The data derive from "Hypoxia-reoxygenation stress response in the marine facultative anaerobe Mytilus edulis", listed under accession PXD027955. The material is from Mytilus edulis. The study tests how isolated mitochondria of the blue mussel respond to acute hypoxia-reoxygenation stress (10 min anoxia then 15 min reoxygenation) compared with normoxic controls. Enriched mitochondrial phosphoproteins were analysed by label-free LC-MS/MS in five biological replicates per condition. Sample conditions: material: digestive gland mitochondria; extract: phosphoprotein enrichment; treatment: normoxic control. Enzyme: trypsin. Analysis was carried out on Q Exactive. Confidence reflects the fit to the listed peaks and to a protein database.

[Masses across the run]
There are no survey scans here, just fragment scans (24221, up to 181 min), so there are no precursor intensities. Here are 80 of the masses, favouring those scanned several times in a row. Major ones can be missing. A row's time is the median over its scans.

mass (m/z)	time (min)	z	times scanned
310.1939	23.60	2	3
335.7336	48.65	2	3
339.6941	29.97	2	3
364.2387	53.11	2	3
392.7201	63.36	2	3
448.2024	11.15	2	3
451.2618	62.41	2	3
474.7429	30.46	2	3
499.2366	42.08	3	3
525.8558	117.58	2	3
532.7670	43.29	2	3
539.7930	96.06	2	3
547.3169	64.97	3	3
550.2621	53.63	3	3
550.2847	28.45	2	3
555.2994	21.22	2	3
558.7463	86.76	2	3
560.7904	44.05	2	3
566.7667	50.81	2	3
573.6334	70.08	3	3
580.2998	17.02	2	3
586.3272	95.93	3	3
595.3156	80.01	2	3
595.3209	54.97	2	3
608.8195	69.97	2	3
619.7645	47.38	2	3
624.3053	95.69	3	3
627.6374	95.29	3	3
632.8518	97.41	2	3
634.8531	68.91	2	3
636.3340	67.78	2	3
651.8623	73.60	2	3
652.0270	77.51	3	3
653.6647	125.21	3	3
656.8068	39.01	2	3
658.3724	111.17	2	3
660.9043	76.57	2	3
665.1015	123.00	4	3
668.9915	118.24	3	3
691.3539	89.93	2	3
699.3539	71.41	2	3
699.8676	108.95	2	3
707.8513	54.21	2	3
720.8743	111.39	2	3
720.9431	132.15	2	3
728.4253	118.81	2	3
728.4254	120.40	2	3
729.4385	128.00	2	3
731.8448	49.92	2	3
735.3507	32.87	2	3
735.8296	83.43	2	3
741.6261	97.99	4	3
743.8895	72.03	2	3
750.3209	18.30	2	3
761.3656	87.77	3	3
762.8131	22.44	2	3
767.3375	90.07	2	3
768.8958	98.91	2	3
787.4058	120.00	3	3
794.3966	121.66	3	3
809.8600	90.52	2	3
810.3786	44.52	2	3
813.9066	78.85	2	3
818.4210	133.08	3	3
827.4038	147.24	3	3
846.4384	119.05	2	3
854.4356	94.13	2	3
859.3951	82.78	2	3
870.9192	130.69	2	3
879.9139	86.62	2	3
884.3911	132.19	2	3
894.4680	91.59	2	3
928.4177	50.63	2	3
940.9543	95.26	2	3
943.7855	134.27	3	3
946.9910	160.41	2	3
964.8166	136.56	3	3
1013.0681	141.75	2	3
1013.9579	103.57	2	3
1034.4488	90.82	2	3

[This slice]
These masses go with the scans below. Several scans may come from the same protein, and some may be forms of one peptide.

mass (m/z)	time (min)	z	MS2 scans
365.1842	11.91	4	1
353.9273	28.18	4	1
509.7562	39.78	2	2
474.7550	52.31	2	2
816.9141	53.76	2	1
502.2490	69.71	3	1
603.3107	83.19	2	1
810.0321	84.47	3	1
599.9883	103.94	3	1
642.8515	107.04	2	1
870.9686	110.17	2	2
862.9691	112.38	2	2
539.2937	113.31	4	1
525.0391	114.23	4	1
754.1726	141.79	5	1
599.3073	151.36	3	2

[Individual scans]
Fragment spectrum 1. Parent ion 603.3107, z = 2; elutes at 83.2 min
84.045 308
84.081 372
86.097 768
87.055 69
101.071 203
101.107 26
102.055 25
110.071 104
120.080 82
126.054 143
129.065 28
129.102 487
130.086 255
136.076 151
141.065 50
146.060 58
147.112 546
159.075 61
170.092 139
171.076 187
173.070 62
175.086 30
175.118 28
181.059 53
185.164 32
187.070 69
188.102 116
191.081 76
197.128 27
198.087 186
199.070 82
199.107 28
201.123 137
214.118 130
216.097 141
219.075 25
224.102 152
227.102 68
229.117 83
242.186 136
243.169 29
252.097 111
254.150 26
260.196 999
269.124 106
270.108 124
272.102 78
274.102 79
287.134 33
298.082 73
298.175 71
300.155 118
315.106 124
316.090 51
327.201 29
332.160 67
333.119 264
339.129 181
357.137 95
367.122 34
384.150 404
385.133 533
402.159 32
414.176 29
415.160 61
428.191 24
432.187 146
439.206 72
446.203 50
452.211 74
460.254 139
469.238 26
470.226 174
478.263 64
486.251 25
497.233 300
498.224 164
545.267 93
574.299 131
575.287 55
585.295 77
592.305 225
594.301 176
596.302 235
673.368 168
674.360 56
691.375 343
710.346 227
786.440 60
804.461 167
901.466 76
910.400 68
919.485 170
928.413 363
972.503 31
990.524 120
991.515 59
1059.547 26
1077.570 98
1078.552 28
Fragment ions: 84.045 [imm Q-NH3]; 84.081 [imm K-NH3]; 86.097 [imm L/I]; 87.055 [imm N]; 101.071 [a(1)]; 101.107 [imm K]; 129.102 [y(1)-H2O]; 130.086 [y(1)-NH3]; 141.065 [internal SA-H2O]; 147.112 [y(1)]; 159.075 [internal SA]; 187.070 [internal AD]; 188.102 [a(2)]; 198.087 [b(2)-H2O]; 199.070 [b(2)-NH3]; 201.123 [internal DI-CO]; 214.118 [internal VN]; 216.097 [b(2)]; 229.117 [internal DI]; 242.186 [y(2)-H2O]; 243.169 [y(2)-NH3]; 260.196 [y(2)]; 269.124 [b(3)-H2O]; 270.108 [b(3)-NH3]; 274.102 [internal SAD]; 287.134 [b(3)]; 300.155 [internal ADI]; 327.201 [internal IVN]; 332.160 [internal W(diox)L]; 333.119 [internal NW(diox)]; 384.150 [b(4)-H2O]; 385.133 [b(4)-NH3]; 402.159 [b(4)]; 432.187 [internal VNW(diox)]; 446.203 [internal NW(diox)L]; 460.254 [y(3)-H2O]; 478.263 [y(3)]; 497.233 [b(5)-H2O]; 498.224 [b(5)-NH3]; 545.267 [internal IVNW(diox)]; 574.299 [y(4)-H2O]; 575.287 [y(4)-NH3]; 592.305 [y(4)]; 594.301 [prec-H2O 2+]; 596.302 [b(6)-H2O]; 691.375 [y(5)]; 710.346 [b(7)-H2O]; 804.461 [y(6)]; 901.466 [y(7)-H2O]; 919.485 [y(7)]; 928.413 [b(8)-H2O]; 972.503 [y(8)-H2O]; 990.524 [y(8)]; 1059.547 [y(9)-H2O]
Interpretation: QSADIVNW(diox)LK, probable
Protein: Protein disulfide-isomerase (MEDL_49254, A0A8S3TYR7)

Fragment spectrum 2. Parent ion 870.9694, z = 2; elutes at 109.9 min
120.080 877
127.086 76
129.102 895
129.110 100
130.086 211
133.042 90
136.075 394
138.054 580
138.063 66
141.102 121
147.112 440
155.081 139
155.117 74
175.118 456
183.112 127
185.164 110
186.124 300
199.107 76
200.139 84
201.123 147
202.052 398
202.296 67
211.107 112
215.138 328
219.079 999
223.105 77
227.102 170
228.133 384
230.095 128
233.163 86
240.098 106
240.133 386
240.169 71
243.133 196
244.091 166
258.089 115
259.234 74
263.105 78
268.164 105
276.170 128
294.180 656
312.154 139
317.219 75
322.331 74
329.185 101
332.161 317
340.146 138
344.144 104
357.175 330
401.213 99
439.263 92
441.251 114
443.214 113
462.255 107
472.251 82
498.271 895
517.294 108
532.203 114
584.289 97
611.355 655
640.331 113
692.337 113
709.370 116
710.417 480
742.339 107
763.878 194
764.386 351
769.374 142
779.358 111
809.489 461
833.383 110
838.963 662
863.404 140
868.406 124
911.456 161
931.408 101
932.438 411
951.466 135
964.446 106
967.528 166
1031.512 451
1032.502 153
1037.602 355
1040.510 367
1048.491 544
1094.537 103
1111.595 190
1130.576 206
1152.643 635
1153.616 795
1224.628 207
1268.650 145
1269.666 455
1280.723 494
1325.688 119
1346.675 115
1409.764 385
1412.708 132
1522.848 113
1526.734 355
Fragment ions: 120.080 [imm F]; 129.102 [y(1)-H2O]; 130.086 [y(1)-NH3]; 147.112 [y(1)]; 155.081 [b(2)-CH4SO]; 219.079 [b(2)]; 268.164 [b(3)-CH4SO]; 276.170 [y(2)-H2O]; 294.180 [y(2)]; 332.161 [b(3)]; 344.144 [internal DEV]; 441.251 [y(3)]; 443.214 [internal DEVV]; 498.271 [y(4)]; 611.355 [y(5)]; 640.331 [b(6)-CH4SO]; 710.417 [y(6)]; 769.374 [b(7)-CH4SO]; 809.489 [y(7)]; 838.963 [prec-CH4SO 2+]; 932.438 [b(8)]; 1031.512 [b(9)]; 1037.602 [y(9)]; 1130.576 [b(10)]; 1280.723 [y(11)]; 1409.764 [y(12)]; 1522.848 [y(13)]
Interpretation: AM(ox)IEKDEVVVIGFFK, confident
Protein: Protein disulfide-isomerase (MEDL_49254, A0A8S3TYR7)
Looks chimeric with: EISSTALEFSYLPER, charge 2, m/z 871.43; its peaks: 175.118 [y(1)]; 243.133 [b(2)]; 401.213 [y(3)]; 911.456 [y(7)]; 1040.510 [y(8)]; 1224.628 [y(10)]; 1412.708 [y(12)]

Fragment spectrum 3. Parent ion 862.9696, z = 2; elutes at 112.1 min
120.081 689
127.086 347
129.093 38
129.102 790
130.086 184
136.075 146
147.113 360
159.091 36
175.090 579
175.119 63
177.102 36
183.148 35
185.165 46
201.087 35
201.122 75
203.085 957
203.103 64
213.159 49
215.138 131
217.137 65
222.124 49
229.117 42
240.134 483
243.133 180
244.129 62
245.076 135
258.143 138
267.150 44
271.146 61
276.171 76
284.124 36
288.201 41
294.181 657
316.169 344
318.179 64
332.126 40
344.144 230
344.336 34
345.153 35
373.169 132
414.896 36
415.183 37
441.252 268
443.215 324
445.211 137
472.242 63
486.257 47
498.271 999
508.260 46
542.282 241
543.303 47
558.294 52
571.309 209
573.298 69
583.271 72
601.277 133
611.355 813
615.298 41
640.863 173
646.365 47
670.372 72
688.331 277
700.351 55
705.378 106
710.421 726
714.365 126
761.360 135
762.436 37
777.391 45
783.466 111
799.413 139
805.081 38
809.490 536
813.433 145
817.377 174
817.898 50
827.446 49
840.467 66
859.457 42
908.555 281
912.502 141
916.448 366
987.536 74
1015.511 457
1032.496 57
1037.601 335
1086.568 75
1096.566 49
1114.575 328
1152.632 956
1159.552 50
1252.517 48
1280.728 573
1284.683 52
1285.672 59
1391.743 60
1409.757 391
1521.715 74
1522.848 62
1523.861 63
Against scan 2, the neutral mass is about 16.00 Da lighter. Shared peaks include scan 2's y(4), y(5), y(6), y(7), y(9), y(11), y(12) and y(13). Moved by the same mass: scan 2's b(2) to 203.085, b(3) to 316.169, b(8) to 916.448, b(9) to 1015.511, b(10) to 1114.575.
Fragment ions: 120.081 [imm F]; 129.102 [y(1)-H2O]; 130.086 [y(1)-NH3]; 147.113 [y(1)]; 175.090 [a(2)]; 185.165 [internal VI-CO]; 201.122 [internal EV-CO]; 203.085 [b(2)]; 213.159 [internal VI]; 215.138 [internal IE-CO]; 229.117 [internal EV]; 240.134 [internal EK-H2O]; 243.133 [internal IE]; 244.129 [internal KD]; 245.076 [internal DE]; 258.143 [internal EK]; 276.171 [y(2)-H2O]; 294.181 [y(2)]; 316.169 [b(3)]; 318.179 [internal IGF]; 344.144 [internal DEV]; 373.169 [internal EKD]; 441.252 [y(3)]; 443.215 [internal DEVV]; 445.211 [b(4)]; 472.242 [internal KDEV]; 486.257 [internal IEKD]; 498.271 [y(4)]; 508.260 [b(9) 2+]; 573.298 [b(5)]; 611.355 [y(5)]; 640.863 [y(11) 2+]; 688.331 [b(6)]; 705.378 [y(12) 2+]; 710.421 [y(6)]; 809.490 [y(7)]; 817.377 [b(7)]; 827.446 [y(14) 2+]; 908.555 [y(8)]; 916.448 [b(8)]; 1015.511 [b(9)]; 1037.601 [y(9)]; 1096.566 [b(10)-H2O]; 1114.575 [b(10)]; 1152.632 [y(10)]; 1280.728 [y(11)]; 1284.683 [b(12)]; 1391.743 [y(12)-H2O]; 1409.757 [y(12)]; 1522.848 [y(13)]; 1523.861 [y(13) iso1]
Interpretation: AMIEKDEVVVIGFFK, confident
Protein: Protein disulfide-isomerase (MEDL_49254, A0A8S3TYR7)

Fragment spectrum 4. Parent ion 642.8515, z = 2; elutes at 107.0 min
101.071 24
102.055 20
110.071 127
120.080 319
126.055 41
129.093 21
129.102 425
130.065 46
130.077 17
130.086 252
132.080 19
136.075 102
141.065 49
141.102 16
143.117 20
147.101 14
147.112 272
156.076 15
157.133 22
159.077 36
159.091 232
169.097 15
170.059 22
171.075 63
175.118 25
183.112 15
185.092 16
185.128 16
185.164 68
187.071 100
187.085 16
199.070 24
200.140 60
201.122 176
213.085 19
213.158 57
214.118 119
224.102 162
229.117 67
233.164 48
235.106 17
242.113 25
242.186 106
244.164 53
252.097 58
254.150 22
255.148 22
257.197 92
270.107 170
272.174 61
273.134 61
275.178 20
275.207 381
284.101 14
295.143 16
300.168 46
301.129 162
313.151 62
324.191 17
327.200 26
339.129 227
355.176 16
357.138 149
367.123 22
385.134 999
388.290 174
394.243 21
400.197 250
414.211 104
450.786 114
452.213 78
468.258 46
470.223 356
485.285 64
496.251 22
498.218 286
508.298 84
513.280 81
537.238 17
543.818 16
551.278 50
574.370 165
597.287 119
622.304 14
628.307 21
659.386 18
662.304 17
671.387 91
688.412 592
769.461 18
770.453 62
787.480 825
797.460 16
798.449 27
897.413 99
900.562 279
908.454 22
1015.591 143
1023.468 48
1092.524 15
Fragment ions: 101.071 [imm Q]; 129.102 [y(1)-H2O]; 130.086 [y(1)-NH3]; 141.065 [internal SA-H2O]; 147.112 [y(1)]; 159.077 [internal SA]; 159.091 [imm W]; 171.075 [a(2)]; 185.164 [internal IV-CO]; 187.071 [internal AD]; 199.070 [b(2)]; 201.122 [internal DI-CO]; 213.158 [internal IV]; 214.118 [internal VN]; 229.117 [internal DI]; 242.113 [a(3)]; 242.186 [internal LK]; 252.097 [b(3)-H2O]; 257.197 [y(2)-H2O]; 270.107 [b(3)]; 272.174 [internal WL-CO]; 273.134 [internal NW-CO]; 275.207 [y(2)]; 300.168 [internal WL]; 301.129 [internal NW]; 327.200 [internal IVN]; 357.138 [a(4)]; 367.123 [b(4)-H2O]; 385.134 [b(4)]; 388.290 [y(3)]; 394.243 [y(6) 2+]; 400.197 [internal VNW]; 414.211 [internal NWL]; 450.786 [y(7) 2+]; 470.223 [a(5)]; 498.218 [b(5)]; 508.298 [y(8) 2+]; 513.280 [internal IVNW]; 543.818 [y(9) 2+]; 574.370 [y(4)]; 597.287 [b(6)]; 671.387 [y(5)-NH3]; 688.412 [y(5)]; 770.453 [y(6)-NH3]; 787.480 [y(6)]; 897.413 [b(8)]; 900.562 [y(7)]; 1015.591 [y(8)]
Interpretation: (pyro)-QSADIVNWLKK, confident
Protein: Protein disulfide-isomerase (MEDL_49254, A0A8S3TYR7)

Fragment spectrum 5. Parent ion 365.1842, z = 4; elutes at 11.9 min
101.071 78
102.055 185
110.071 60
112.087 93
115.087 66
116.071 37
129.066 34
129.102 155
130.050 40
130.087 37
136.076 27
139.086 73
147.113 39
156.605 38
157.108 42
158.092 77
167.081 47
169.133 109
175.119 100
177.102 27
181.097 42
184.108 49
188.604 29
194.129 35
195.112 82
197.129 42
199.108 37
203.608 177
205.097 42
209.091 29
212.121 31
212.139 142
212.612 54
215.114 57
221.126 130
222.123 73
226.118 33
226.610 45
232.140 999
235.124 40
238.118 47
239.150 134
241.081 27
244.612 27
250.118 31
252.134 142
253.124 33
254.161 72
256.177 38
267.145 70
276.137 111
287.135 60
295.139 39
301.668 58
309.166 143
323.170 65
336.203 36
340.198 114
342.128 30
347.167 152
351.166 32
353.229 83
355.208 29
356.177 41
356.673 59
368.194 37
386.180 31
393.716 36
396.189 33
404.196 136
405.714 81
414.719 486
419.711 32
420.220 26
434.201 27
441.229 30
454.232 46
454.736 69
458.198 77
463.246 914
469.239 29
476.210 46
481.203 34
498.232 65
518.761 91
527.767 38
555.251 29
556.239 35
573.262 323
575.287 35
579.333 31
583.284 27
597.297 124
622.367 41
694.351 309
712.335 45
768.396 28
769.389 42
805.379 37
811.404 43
Fragment ions: 101.071 [imm Q]; 102.055 [imm E]; 112.087 [imm R-NH3]; 157.108 [y(1)-H2O]; 158.092 [y(1)-NH3]; 169.133 [internal PV-CO]; 175.119 [y(1)]; 197.129 [internal PV]; 212.139 [b(2)-CH4SO]; 215.114 [y(2)-NH3]; 232.140 [y(2)]; 254.161 [internal RP]; 256.177 [internal VR]; 276.137 [b(2)]; 287.135 [y(5) 2+]; 309.166 [y(8) 3+]; 340.198 [b(3)-CH4SO]; 342.128 [internal PED]; 347.167 [y(3)]; 353.229 [internal PVR]; 356.177 [b(6)-H2O 2+]; 356.673 [b(6)-NH3 2+]; 404.196 [b(3)]; 405.714 [y(7)-H2O 2+]; 414.719 [y(7) 2+]; 454.232 [internal QEPV]; 454.736 [y(8)-NH3 2+]; 458.198 [y(4)-H2O]; 463.246 [y(8) 2+]; 469.239 [b(4)-CH4SO]; 476.210 [y(4)]; 498.232 [internal RPED]; 518.761 [y(9)-H2O 2+]; 527.767 [y(9) 2+]; 555.251 [y(5)-H2O]; 556.239 [y(5)-NH3]; 573.262 [y(5)]; 583.284 [y(10)-NH3 2+]; 694.351 [internal PVRPED]; 712.335 [b(6)-NH3]; 811.404 [y(7)-NH3]
Interpretation: M(ox)KQEPVRPEDGR, confident
Protein: RHOA (MEDL_52839, A0A8S3U317)

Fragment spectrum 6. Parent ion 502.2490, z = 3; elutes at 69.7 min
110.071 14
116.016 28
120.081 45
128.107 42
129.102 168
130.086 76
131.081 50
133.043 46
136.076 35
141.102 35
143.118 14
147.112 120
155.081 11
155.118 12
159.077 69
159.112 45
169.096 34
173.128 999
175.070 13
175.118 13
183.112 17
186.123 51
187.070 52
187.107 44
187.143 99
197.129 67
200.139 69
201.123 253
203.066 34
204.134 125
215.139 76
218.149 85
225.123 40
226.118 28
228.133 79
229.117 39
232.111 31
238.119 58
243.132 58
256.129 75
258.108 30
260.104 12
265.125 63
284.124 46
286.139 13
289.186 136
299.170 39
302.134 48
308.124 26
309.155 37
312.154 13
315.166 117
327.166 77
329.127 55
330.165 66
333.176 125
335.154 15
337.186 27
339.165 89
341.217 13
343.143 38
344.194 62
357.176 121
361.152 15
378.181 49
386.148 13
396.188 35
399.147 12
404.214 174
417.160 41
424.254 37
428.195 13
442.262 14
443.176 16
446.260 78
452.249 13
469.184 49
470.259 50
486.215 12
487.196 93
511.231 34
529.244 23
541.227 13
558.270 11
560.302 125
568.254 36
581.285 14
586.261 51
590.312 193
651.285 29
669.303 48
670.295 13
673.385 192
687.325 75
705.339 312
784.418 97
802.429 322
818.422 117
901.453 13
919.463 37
Fragment ions: 129.102 [y(1)-H2O]; 130.086 [y(1)-NH3]; 131.081 [a(2)]; 133.043 [imm C(cam)]; 147.112 [y(1)]; 159.077 [b(2)]; 200.139 [y(2)-H2O]; 201.123 [y(2)-NH3]; 218.149 [y(2)]; 226.118 [internal GPA]; 228.133 [a(3)]; 238.119 [b(3)-H2O]; 256.129 [b(3)]; 258.108 [internal DAA]; 284.124 [internal DSV-H2O]; 286.139 [internal VDA]; 289.186 [y(3)]; 299.170 [a(4)]; 302.134 [internal DSV]; 309.155 [b(4)-H2O]; 312.154 [internal TLD-H2O]; 327.166 [b(4)]; 329.127 [internal PAC(cam)]; 330.165 [internal TLD]; 343.143 [internal C(cam)VT-H2O]; 357.176 [internal VDAA]; 361.152 [internal C(cam)VT]; 386.148 [internal GPAC(cam)]; 404.214 [y(4)]; 417.160 [internal DSVD]; 428.195 [internal PAC(cam)V]; 469.184 [b(5)-H2O]; 487.196 [b(5)]; 529.244 [internal PAC(cam)VT]; 558.270 [a(6)]; 568.254 [b(6)-H2O]; 586.261 [b(6)]; 590.312 [y(6)]; 669.303 [b(7)-H2O]; 705.339 [y(7)]; 818.422 [y(8)]; 901.453 [y(9)-H2O]; 919.463 [y(9)]
Interpretation: TGPAC(cam)VTLDSVDAAK, confident
Protein: Protein disulfide-isomerase (MEDL_49254, A0A8S3TYR7)

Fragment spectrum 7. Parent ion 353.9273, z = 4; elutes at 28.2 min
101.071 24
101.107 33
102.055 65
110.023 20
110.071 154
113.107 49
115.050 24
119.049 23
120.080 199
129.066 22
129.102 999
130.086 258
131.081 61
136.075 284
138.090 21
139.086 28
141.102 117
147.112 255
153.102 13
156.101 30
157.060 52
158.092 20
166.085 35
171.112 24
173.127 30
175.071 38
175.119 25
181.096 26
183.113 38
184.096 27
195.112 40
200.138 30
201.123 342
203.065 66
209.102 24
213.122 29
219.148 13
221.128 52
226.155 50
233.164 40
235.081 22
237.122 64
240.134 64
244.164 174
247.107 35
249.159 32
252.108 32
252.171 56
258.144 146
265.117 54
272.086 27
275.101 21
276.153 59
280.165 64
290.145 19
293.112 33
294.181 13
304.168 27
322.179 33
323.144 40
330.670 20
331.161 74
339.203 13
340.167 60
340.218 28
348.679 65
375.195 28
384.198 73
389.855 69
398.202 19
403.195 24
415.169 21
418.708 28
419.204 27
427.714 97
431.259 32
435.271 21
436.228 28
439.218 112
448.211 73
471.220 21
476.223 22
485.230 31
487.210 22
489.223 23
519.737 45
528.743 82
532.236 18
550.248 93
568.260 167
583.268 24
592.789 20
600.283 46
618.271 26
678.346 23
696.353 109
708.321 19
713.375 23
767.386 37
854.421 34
Fragment ions: 101.107 [imm K]; 102.055 [imm E]; 129.102 [y(1)-H2O]; 130.086 [y(1)-NH3]; 136.075 [imm Y]; 147.112 [y(1)]; 201.123 [a(2)]; 258.144 [y(2)-H2O]; 276.153 [y(2)]; 331.161 [internal KSD]; 339.203 [b(3)-H2O]; 340.167 [y(5)-NH3 2+]; 348.679 [y(5) 2+]; 375.195 [y(6)-H2O 2+]; 384.198 [y(6) 2+]; 418.708 [y(7)-H2O 2+]; 419.204 [y(7)-NH3 2+]; 427.714 [y(7) 2+]; 439.218 [y(3)]; 476.223 [y(8)-H2O 2+]; 485.230 [y(8) 2+]; 519.737 [y(9)-H2O 2+]; 528.743 [y(9) 2+]; 550.248 [y(4)-H2O]; 568.260 [y(4)]; 592.789 [y(10) 2+]; 678.346 [y(5)-H2O]; 696.353 [y(5)]; 767.386 [y(6)]; 854.421 [y(7)]
Interpretation: DLKSDSAKEYEK, confident
Protein: Protein disulfide-isomerase (MEDL_49254, A0A8S3TYR7)

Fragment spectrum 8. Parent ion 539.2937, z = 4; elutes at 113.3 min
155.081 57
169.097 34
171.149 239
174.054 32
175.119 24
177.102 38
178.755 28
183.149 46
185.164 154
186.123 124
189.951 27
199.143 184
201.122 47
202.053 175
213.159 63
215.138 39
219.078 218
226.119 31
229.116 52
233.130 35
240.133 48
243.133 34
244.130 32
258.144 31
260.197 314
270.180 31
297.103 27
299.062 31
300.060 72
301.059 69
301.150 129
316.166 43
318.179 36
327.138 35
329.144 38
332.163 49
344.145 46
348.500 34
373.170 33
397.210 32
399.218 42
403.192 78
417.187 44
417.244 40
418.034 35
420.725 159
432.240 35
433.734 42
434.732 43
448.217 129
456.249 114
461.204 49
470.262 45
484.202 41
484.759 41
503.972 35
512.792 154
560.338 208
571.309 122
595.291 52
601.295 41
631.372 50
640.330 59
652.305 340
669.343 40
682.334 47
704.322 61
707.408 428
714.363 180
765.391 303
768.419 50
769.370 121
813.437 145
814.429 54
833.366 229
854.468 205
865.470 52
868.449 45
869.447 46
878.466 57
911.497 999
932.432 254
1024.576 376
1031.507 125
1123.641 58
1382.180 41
Relative to scan 2, this peptide measures about 413.22 Da heavier. Recurring here: that scan's b(2), b(3), b(8) and b(9). Moved by the same mass: that scan's y(1) to 560.338 (y(4) here), y(2) to 707.408 (y(5) here), y(3) to 854.468 (y(6) here), y(4) to 911.497 (y(7) here), y(5) to 1024.576 (y(8) here).
Fragment ions: 155.081 [b(2)-CH4SO]; 171.149 [internal VV-CO]; 185.164 [internal VI-CO]; 199.143 [internal VV]; 201.122 [internal EV-CO]; 213.159 [internal VI]; 215.138 [internal IE-CO]; 219.078 [b(2)]; 229.116 [internal EV]; 240.133 [internal EK-H2O]; 243.133 [internal IE]; 244.130 [internal KD]; 258.144 [internal EK]; 260.197 [y(2)]; 270.180 [internal VIG]; 301.150 [internal K(cam)D]; 318.179 [internal IGF]; 332.163 [b(3)]; 344.145 [internal DEV]; 373.170 [internal EKD]; 417.187 [b(7) 2+]; 417.244 [internal VIGF]; 448.217 [internal FK(cam)D]; 456.249 [y(7) 2+]; 461.204 [b(4)]; 512.792 [y(8) 2+]; 560.338 [y(4)]; 640.330 [b(6)-CH4SO]; 704.322 [b(6)]; 707.408 [y(5)]; 769.370 [b(7)-CH4SO]; 833.366 [b(7)]; 854.468 [y(6)]; 911.497 [y(7)]; 932.432 [b(8)]; 1024.576 [y(8)]; 1031.507 [b(9)]; 1123.641 [y(9)]
Interpretation: AM(ox)IEKDEVVVIGFFK(cam)DLK, possible or AM(ox)IEKDEVVVIGFFKD(cam)LK, unlikely
The peaks do not settle the modification site.
Protein: Protein disulfide-isomerase (MEDL_49254, A0A8S3TYR7), if the peptide is right

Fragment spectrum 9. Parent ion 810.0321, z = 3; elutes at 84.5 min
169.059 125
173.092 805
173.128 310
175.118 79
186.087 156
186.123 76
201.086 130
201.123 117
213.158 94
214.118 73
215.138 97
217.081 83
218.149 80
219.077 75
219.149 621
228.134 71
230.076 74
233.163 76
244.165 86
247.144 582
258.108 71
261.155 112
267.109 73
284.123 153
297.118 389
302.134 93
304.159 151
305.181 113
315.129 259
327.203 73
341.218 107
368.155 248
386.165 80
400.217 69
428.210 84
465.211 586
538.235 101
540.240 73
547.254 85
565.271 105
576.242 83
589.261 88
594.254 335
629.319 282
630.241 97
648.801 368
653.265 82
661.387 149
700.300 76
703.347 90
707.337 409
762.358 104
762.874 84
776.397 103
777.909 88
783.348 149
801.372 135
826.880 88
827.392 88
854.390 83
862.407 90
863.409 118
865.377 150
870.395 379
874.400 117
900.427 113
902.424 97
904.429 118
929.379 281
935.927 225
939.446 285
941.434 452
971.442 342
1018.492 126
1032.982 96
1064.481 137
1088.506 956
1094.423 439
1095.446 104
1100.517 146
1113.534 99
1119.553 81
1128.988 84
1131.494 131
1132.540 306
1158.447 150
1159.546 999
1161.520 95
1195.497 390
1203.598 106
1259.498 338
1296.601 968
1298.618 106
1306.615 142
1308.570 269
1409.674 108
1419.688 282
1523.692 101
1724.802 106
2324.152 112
Fragment ions: 173.092 [b(2)]; 186.087 [internal GQ]; 201.086 [internal AE]; 201.123 [y(2)-NH3]; 218.149 [y(2)]; 219.077 [internal AM(ox)]; 228.134 [internal NI]; 258.108 [internal AEG]; 284.123 [b(3)-H2O]; 297.118 [internal EGQ-H2O]; 302.134 [b(3)]; 305.181 [y(3)]; 315.129 [internal EGQ]; 386.165 [internal AEGQ]; 428.210 [internal AENI]; 465.211 [y(4)]; 540.240 [b(6)-H2O]; 576.242 [y(5)-H2O]; 594.254 [y(5)]; 648.801 [y(11) 2+]; 707.337 [y(6)]; 862.407 [y(15) 2+]; 870.395 [y(7)]; 935.927 [y(16) 2+]; 939.446 [y(17)-CH4SO 2+]; 941.434 [y(8)]; 971.442 [y(17) 2+]; 1088.506 [y(9)]; 1159.546 [y(10)]; 1296.601 [y(11)]; 1409.674 [y(12)]
Interpretation: TAEGQAM(ox)AENIHAFAYLEC(cam)SAK, confident
Protein: a variant or close relative of RHOA (MEDL_52839, A0A8S3U317)

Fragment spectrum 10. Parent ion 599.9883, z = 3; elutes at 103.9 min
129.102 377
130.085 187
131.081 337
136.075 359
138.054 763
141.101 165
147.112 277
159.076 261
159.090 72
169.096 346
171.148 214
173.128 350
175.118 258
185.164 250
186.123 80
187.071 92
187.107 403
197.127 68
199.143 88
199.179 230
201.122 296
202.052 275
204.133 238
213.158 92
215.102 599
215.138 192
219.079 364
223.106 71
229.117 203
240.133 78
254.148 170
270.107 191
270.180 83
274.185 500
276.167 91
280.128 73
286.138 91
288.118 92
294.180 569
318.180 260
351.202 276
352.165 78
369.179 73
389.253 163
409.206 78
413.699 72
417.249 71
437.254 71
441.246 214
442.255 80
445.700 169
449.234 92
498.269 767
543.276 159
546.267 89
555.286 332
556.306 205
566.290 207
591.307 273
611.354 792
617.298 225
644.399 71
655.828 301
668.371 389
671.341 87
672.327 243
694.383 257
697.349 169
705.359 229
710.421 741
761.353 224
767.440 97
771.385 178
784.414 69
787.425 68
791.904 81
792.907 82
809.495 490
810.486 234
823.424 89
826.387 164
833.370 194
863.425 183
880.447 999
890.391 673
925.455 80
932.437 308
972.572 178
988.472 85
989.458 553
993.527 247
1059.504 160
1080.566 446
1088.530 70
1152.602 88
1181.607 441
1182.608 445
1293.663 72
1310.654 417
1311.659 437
Compared with scan 2, this peptide measures about 57.02 Da heavier. The peaks in common include scan 2's b(2), y(1), y(2), y(3), y(4), y(5), y(6) and y(7). Moved by the same mass: scan 2's b(8) to 989.458, b(9) to 1088.530.
Fragment ions: 129.102 [y(1)-H2O]; 130.085 [y(1)-NH3]; 147.112 [y(1)]; 219.079 [b(2)]; 270.180 [internal VIG]; 294.180 [y(2)]; 318.180 [internal IGF]; 352.165 [internal GFF]; 417.249 [internal VIGF]; 441.246 [y(3)]; 445.700 [b(7) 2+]; 498.269 [y(4)]; 543.276 [internal IEK(cam)D]; 611.354 [y(5)]; 697.349 [b(6)-CH4SO]; 710.421 [y(6)]; 761.353 [b(6)]; 809.495 [y(7)]; 826.387 [b(7)-CH4SO]; 890.391 [b(7)]; 925.455 [b(8)-CH4SO]; 989.458 [b(8)]; 1088.530 [b(9)]
Interpretation: AM(ox)IEK(cam)DEVVVIGFFK, likely
Protein: Protein disulfide-isomerase (MEDL_49254, A0A8S3TYR7), if the peptide is right

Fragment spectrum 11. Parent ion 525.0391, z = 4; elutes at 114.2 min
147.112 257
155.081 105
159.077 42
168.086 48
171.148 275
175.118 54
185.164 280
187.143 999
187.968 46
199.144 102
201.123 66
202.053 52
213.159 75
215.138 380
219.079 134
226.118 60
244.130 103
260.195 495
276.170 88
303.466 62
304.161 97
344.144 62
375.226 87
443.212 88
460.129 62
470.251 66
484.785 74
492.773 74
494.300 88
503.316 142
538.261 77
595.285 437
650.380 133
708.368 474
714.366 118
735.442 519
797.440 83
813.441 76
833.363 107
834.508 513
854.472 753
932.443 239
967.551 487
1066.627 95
Relative to scan 2, the neutral mass is about 356.20 Da heavier. Shared peaks include scan 2's b(2), b(8) and y(1). Shifted by that mass: scan 2's y(2) to 650.380 (y(5) here), y(3) to 797.440 (y(6) here), y(4) to 854.472 (y(7) here), y(5) to 967.551 (y(8) here), y(6) to 1066.627 (y(9) here).
Fragment ions: 147.112 [y(1)]; 155.081 [b(2)-CH4SO]; 219.079 [b(2)]; 260.195 [y(2)]; 344.144 [internal DEV]; 375.226 [y(3)]; 443.212 [internal DEVV]; 503.316 [y(4)]; 538.261 [internal FFKD]; 650.380 [y(5)]; 797.440 [y(6)]; 833.363 [b(7)]; 854.472 [y(7)]; 932.443 [b(8)]; 967.551 [y(8)]; 1066.627 [y(9)]
Interpretation: AM(ox)IEKDEVVVIGFFKDLK, confident
Protein: Protein disulfide-isomerase (MEDL_49254, A0A8S3TYR7)

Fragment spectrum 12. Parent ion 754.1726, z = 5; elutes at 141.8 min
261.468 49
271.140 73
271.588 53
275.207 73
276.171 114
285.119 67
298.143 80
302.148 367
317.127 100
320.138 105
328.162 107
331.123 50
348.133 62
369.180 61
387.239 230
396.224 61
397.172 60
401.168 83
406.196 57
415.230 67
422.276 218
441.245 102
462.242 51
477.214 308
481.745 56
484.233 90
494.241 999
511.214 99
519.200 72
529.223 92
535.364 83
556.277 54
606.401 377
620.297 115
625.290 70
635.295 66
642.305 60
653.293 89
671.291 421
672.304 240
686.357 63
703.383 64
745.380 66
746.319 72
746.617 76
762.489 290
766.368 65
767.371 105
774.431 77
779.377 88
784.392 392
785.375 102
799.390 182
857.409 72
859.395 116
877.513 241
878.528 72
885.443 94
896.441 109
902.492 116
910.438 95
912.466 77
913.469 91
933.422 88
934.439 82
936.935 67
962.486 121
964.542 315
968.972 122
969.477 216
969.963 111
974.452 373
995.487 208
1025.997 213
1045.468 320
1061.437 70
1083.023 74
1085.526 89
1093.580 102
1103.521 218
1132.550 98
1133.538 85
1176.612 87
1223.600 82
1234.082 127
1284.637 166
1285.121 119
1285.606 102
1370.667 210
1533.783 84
Fragment ions: 271.140 [b(3)]; 275.207 [y(2)]; 302.148 [internal PFG]; 328.162 [b(4)]; 331.123 [internal NTD]; 401.168 [internal GIDD]; 422.276 [y(3)]; 441.245 [b(5)]; 535.364 [y(4)]; 556.277 [b(6)]; 606.401 [y(5)]; 653.293 [b(7)-H2O]; 671.291 [b(7)]; 762.489 [y(7)]; 766.368 [b(8)-H2O]; 767.371 [b(8)-NH3]; 784.392 [b(8)]; 877.513 [y(8)]; 962.486 [y(25) 3+]; 964.542 [y(9)]; 968.972 [y(16) 2+]; 969.477 [y(16) 2+ iso1]; 1083.023 [y(18) 2+]; 1085.526 [b(11)]; 1093.580 [y(10)]; 1133.538 [y(19) 2+]; 1223.600 [y(11)-NH3]; 1234.082 [y(21) 2+]; 1284.637 [y(22) 2+]
Interpretation: AAQGIDDIPFGITSNTDIFKEYEM(ox)ESDGVALFKK at M+1, confident
Protein: Protein disulfide-isomerase (MEDL_49254, A0A8S3TYR7)

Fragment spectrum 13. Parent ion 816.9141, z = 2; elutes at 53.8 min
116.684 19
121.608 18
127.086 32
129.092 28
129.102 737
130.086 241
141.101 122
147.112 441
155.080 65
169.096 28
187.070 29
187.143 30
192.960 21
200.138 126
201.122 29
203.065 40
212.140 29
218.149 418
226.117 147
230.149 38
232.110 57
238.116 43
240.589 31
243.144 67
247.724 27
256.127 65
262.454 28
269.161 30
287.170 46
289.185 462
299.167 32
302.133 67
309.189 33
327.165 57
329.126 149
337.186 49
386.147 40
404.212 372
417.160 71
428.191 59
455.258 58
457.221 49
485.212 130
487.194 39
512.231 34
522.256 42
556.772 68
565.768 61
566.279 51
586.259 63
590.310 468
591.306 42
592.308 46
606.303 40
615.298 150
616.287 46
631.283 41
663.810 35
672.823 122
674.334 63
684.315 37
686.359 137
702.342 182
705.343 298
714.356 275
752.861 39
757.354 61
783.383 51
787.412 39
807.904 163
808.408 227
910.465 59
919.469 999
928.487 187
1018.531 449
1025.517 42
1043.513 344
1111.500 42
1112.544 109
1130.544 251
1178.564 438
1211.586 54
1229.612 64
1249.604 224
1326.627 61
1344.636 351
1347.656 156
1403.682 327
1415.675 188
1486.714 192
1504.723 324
Relative to scan 6, this peptide measures about 128.09 Da heavier. Shared peaks include that scan's y(1), y(2), y(3), y(4), y(6), y(7) and y(9). Shifted by that mass: scan 6's b(2) to 287.170 (b(3) here), b(4) to 455.258 (b(5) here), b(6) to 714.356 (b(7) here).
Fragment ions: 127.086 [internal GP-CO]; 129.102 [y(1)-H2O]; 130.086 [y(1)-NH3]; 141.101 [internal PA-CO]; 147.112 [y(1)]; 155.080 [internal GP]; 169.096 [internal PA]; 187.070 [internal DA]; 200.138 [y(2)-H2O]; 201.122 [y(2)-NH3]; 203.065 [internal DS]; 212.140 [b(2)-H2O]; 218.149 [y(2)]; 226.117 [internal GPA]; 230.149 [b(2)]; 238.116 [internal TGP-H2O]; 256.127 [internal TGP]; 269.161 [b(3)-H2O]; 287.170 [b(3)]; 289.185 [y(3)]; 302.133 [internal DSV]; 327.165 [internal TGPA]; 329.126 [internal PAC(cam)]; 386.147 [internal GPAC(cam)]; 404.212 [y(4)]; 417.160 [internal DSVD]; 428.191 [internal PAC(cam)V]; 455.258 [b(5)]; 522.256 [b(10) 2+]; 556.772 [b(11)-H2O 2+]; 590.310 [y(6)]; 606.303 [b(12)-H2O 2+]; 672.823 [b(13) 2+]; 686.359 [a(7)]; 702.342 [y(14) 2+]; 705.343 [y(7)]; 714.356 [b(7)]; 752.861 [y(15) 2+]; 807.904 [prec-H2O 2+]; 808.408 [prec-H2O 2+ iso1]; 919.469 [y(9)]; 928.487 [b(9)]; 1018.531 [y(10)]; 1043.513 [b(10)]; 1112.544 [b(11)-H2O]; 1130.544 [b(11)]; 1178.564 [y(11)]; 1229.612 [b(12)]; 1249.604 [y(12)]; 1326.627 [b(13)-H2O]; 1344.636 [b(13)]; 1403.682 [y(14)]; 1415.675 [b(14)]; 1486.714 [b(15)]; 1504.723 [y(15)]
Interpretation: KTGPAC(cam)VTLDSVDAAK, confident
Protein: Protein disulfide-isomerase (MEDL_49254, A0A8S3TYR7)

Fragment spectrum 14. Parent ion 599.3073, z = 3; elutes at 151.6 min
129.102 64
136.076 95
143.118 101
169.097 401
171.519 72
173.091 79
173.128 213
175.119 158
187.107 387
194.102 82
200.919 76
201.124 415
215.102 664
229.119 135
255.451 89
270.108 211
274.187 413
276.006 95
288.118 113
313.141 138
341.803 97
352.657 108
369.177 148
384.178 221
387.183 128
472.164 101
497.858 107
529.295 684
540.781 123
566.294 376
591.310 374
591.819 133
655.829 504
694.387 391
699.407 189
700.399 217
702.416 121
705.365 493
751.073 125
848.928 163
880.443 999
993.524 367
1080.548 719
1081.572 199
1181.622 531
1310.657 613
Fragment ions: 136.076 [imm Y]; 173.091 [internal AT]; 173.128 [internal TV-CO]; 175.119 [y(1)]; 187.107 [a(2)]; 201.124 [internal TV]; 215.102 [b(2)]; 229.119 [internal VE]; 270.108 [internal DAT-H2O]; 274.187 [y(2)]; 288.118 [internal DAT]; 369.177 [b(4)-H2O]; 387.183 [b(4)]; 540.781 [y(9) 2+]; 566.294 [y(4)]; 591.310 [y(10) 2+]; 655.829 [y(11) 2+]; 694.387 [y(5)]; 705.365 [y(12) 2+]; 848.928 [y(15) 2+]; 880.443 [y(7)]; 993.524 [y(8)]; 1080.548 [y(9)]; 1181.622 [y(10)]; 1310.657 [y(11)]
Interpretation: VDATVETSLGEKYEVR, confident
Protein: Protein disulfide-isomerase (MEDL_49254, A0A8S3TYR7)

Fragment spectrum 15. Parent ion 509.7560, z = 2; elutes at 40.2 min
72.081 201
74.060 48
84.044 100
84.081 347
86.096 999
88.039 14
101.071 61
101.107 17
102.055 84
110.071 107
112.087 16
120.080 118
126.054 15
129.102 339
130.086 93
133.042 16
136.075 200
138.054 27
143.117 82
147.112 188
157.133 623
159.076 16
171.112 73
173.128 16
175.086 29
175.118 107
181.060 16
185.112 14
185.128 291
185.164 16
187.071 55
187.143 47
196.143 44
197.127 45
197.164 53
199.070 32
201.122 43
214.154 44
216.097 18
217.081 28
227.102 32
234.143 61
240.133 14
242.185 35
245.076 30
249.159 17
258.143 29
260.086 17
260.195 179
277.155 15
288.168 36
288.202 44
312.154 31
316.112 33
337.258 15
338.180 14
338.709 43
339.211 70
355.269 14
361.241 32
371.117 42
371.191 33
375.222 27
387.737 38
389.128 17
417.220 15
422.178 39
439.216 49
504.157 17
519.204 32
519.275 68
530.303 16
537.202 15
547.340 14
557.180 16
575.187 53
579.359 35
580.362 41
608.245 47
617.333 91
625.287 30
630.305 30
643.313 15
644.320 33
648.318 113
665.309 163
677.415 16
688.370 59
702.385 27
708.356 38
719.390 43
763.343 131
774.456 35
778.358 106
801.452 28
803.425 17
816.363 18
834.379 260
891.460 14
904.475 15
Fragment ions: 84.044 [imm E-H2O]; 84.081 [imm K-NH3]; 86.096 [imm L/I]; 88.039 [imm D]; 101.107 [imm K]; 102.055 [imm E]; 129.102 [y(1)-H2O]; 130.086 [y(1)-NH3]; 147.112 [y(1)]; 157.133 [a(2)]; 159.076 [internal AD-CO]; 185.128 [b(2)]; 187.071 [internal AD]; 217.081 [internal DE-CO]; 242.185 [y(2)-H2O]; 245.076 [internal DE]; 260.086 [internal GSD]; 260.195 [y(2)]; 316.112 [internal ADE]; 371.191 [b(4)]; 375.222 [y(3)]; 389.128 [internal DEGS]; 519.275 [y(5)]; 630.305 [y(6)-H2O]; 648.318 [y(6)]; 763.343 [y(7)]; 816.363 [y(8)-H2O]; 834.379 [y(8)]
Interpretation: ALADEGSDIK, confident
Protein: Protein disulfide-isomerase (MEDL_49254, A0A8S3TYR7)

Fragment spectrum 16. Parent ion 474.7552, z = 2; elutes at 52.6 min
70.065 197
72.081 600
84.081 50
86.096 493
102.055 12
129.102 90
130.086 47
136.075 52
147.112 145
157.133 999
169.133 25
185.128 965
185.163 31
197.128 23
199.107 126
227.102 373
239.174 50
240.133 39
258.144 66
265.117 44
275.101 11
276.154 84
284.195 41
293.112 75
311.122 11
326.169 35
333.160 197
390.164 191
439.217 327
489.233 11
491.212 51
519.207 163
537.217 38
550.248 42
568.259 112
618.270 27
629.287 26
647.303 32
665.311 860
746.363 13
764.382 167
Fragment ions: 70.065 [imm P]; 72.081 [imm V]; 84.081 [imm K-NH3]; 86.096 [imm L/I]; 102.055 [imm E]; 129.102 [y(1)-H2O]; 130.086 [y(1)-NH3]; 136.075 [imm Y]; 147.112 [y(1)]; 157.133 [a(2)]; 169.133 [internal VP-CO]; 185.128 [b(2)]; 197.128 [internal VP]; 199.107 [internal PE-CO]; 227.102 [internal PE]; 258.144 [y(2)-H2O]; 265.117 [internal EY-CO]; 275.101 [internal EY-H2O]; 276.154 [y(2)]; 284.195 [b(3)]; 293.112 [internal EY]; 326.169 [internal VPE]; 333.160 [y(5) 2+]; 390.164 [internal PEY]; 439.217 [y(3)]; 489.233 [internal VPEY]; 519.207 [internal PEYE]; 550.248 [y(4)-H2O]; 568.259 [y(4)]; 647.303 [y(5)-H2O]; 665.311 [y(5)]; 746.363 [y(6)-H2O]; 764.382 [y(6)]
Interpretation: ALVPEYEK, confident
Protein: Protein disulfide-isomerase (MEDL_49254, A0A8S3TYR7)

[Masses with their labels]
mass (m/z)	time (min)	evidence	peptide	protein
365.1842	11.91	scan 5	M(ox)KQEPVRPEDGR	RHOA (A0A8S3U317)
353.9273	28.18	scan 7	DLKSDSAKEYEK	Protein disulfide-isomerase (A0A8S3TYR7)
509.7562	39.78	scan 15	ALADEGSDIK	Protein disulfide-isomerase (A0A8S3TYR7)
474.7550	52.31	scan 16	ALVPEYEK	Protein disulfide-isomerase (A0A8S3TYR7)
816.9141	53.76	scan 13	KTGPAC(cam)VTLDSVDAAK	Protein disulfide-isomerase (A0A8S3TYR7)
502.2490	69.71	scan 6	TGPAC(cam)VTLDSVDAAK	Protein disulfide-isomerase (A0A8S3TYR7)
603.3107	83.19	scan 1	QSADIVNW(diox)LK	Protein disulfide-isomerase (A0A8S3TYR7)
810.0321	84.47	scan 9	TAEGQAM(ox)AENIHAFAYLEC(cam)SAK	a variant or close relative of RHOA (A0A8S3U317)
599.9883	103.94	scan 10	AM(ox)IEK(cam)DEVVVIGFFK (uncertain)	Protein disulfide-isomerase (A0A8S3TYR7), if the peptide is right
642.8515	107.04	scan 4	(pyro)-QSADIVNWLKK	Protein disulfide-isomerase (A0A8S3TYR7)
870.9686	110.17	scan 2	AM(ox)IEKDEVVVIGFFK	Protein disulfide-isomerase (A0A8S3TYR7)
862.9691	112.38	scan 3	AMIEKDEVVVIGFFK	Protein disulfide-isomerase (A0A8S3TYR7)
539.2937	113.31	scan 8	AM(ox)IEKDEVVVIGFFK(cam)DLK (uncertain)	Protein disulfide-isomerase (A0A8S3TYR7), if the peptide is right
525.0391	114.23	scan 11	AM(ox)IEKDEVVVIGFFKDLK	Protein disulfide-isomerase (A0A8S3TYR7)
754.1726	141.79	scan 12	AAQGIDDIPFGITSNTDIFKEYEM(ox)ESDGVALFKK at M+1	Protein disulfide-isomerase (A0A8S3TYR7)
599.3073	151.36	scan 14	VDATVETSLGEKYEVR	Protein disulfide-isomerase (A0A8S3TYR7)

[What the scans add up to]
- Scans 1, 2, 3, 4, 6, 7, 11, 12, 13, 14, 15 and 16: 11 peptides of Protein disulfide-isomerase (MEDL_49254, A0A8S3TYR7). These scans cover residues 57-64, 68-77, 81-96 and 117-204 of its 497 residues. Scans 8 and 10 may belong here too.
- Scans 5 and 9: 2 peptides of RHOA (MEDL_52839, A0A8S3U317) or of its close relatives.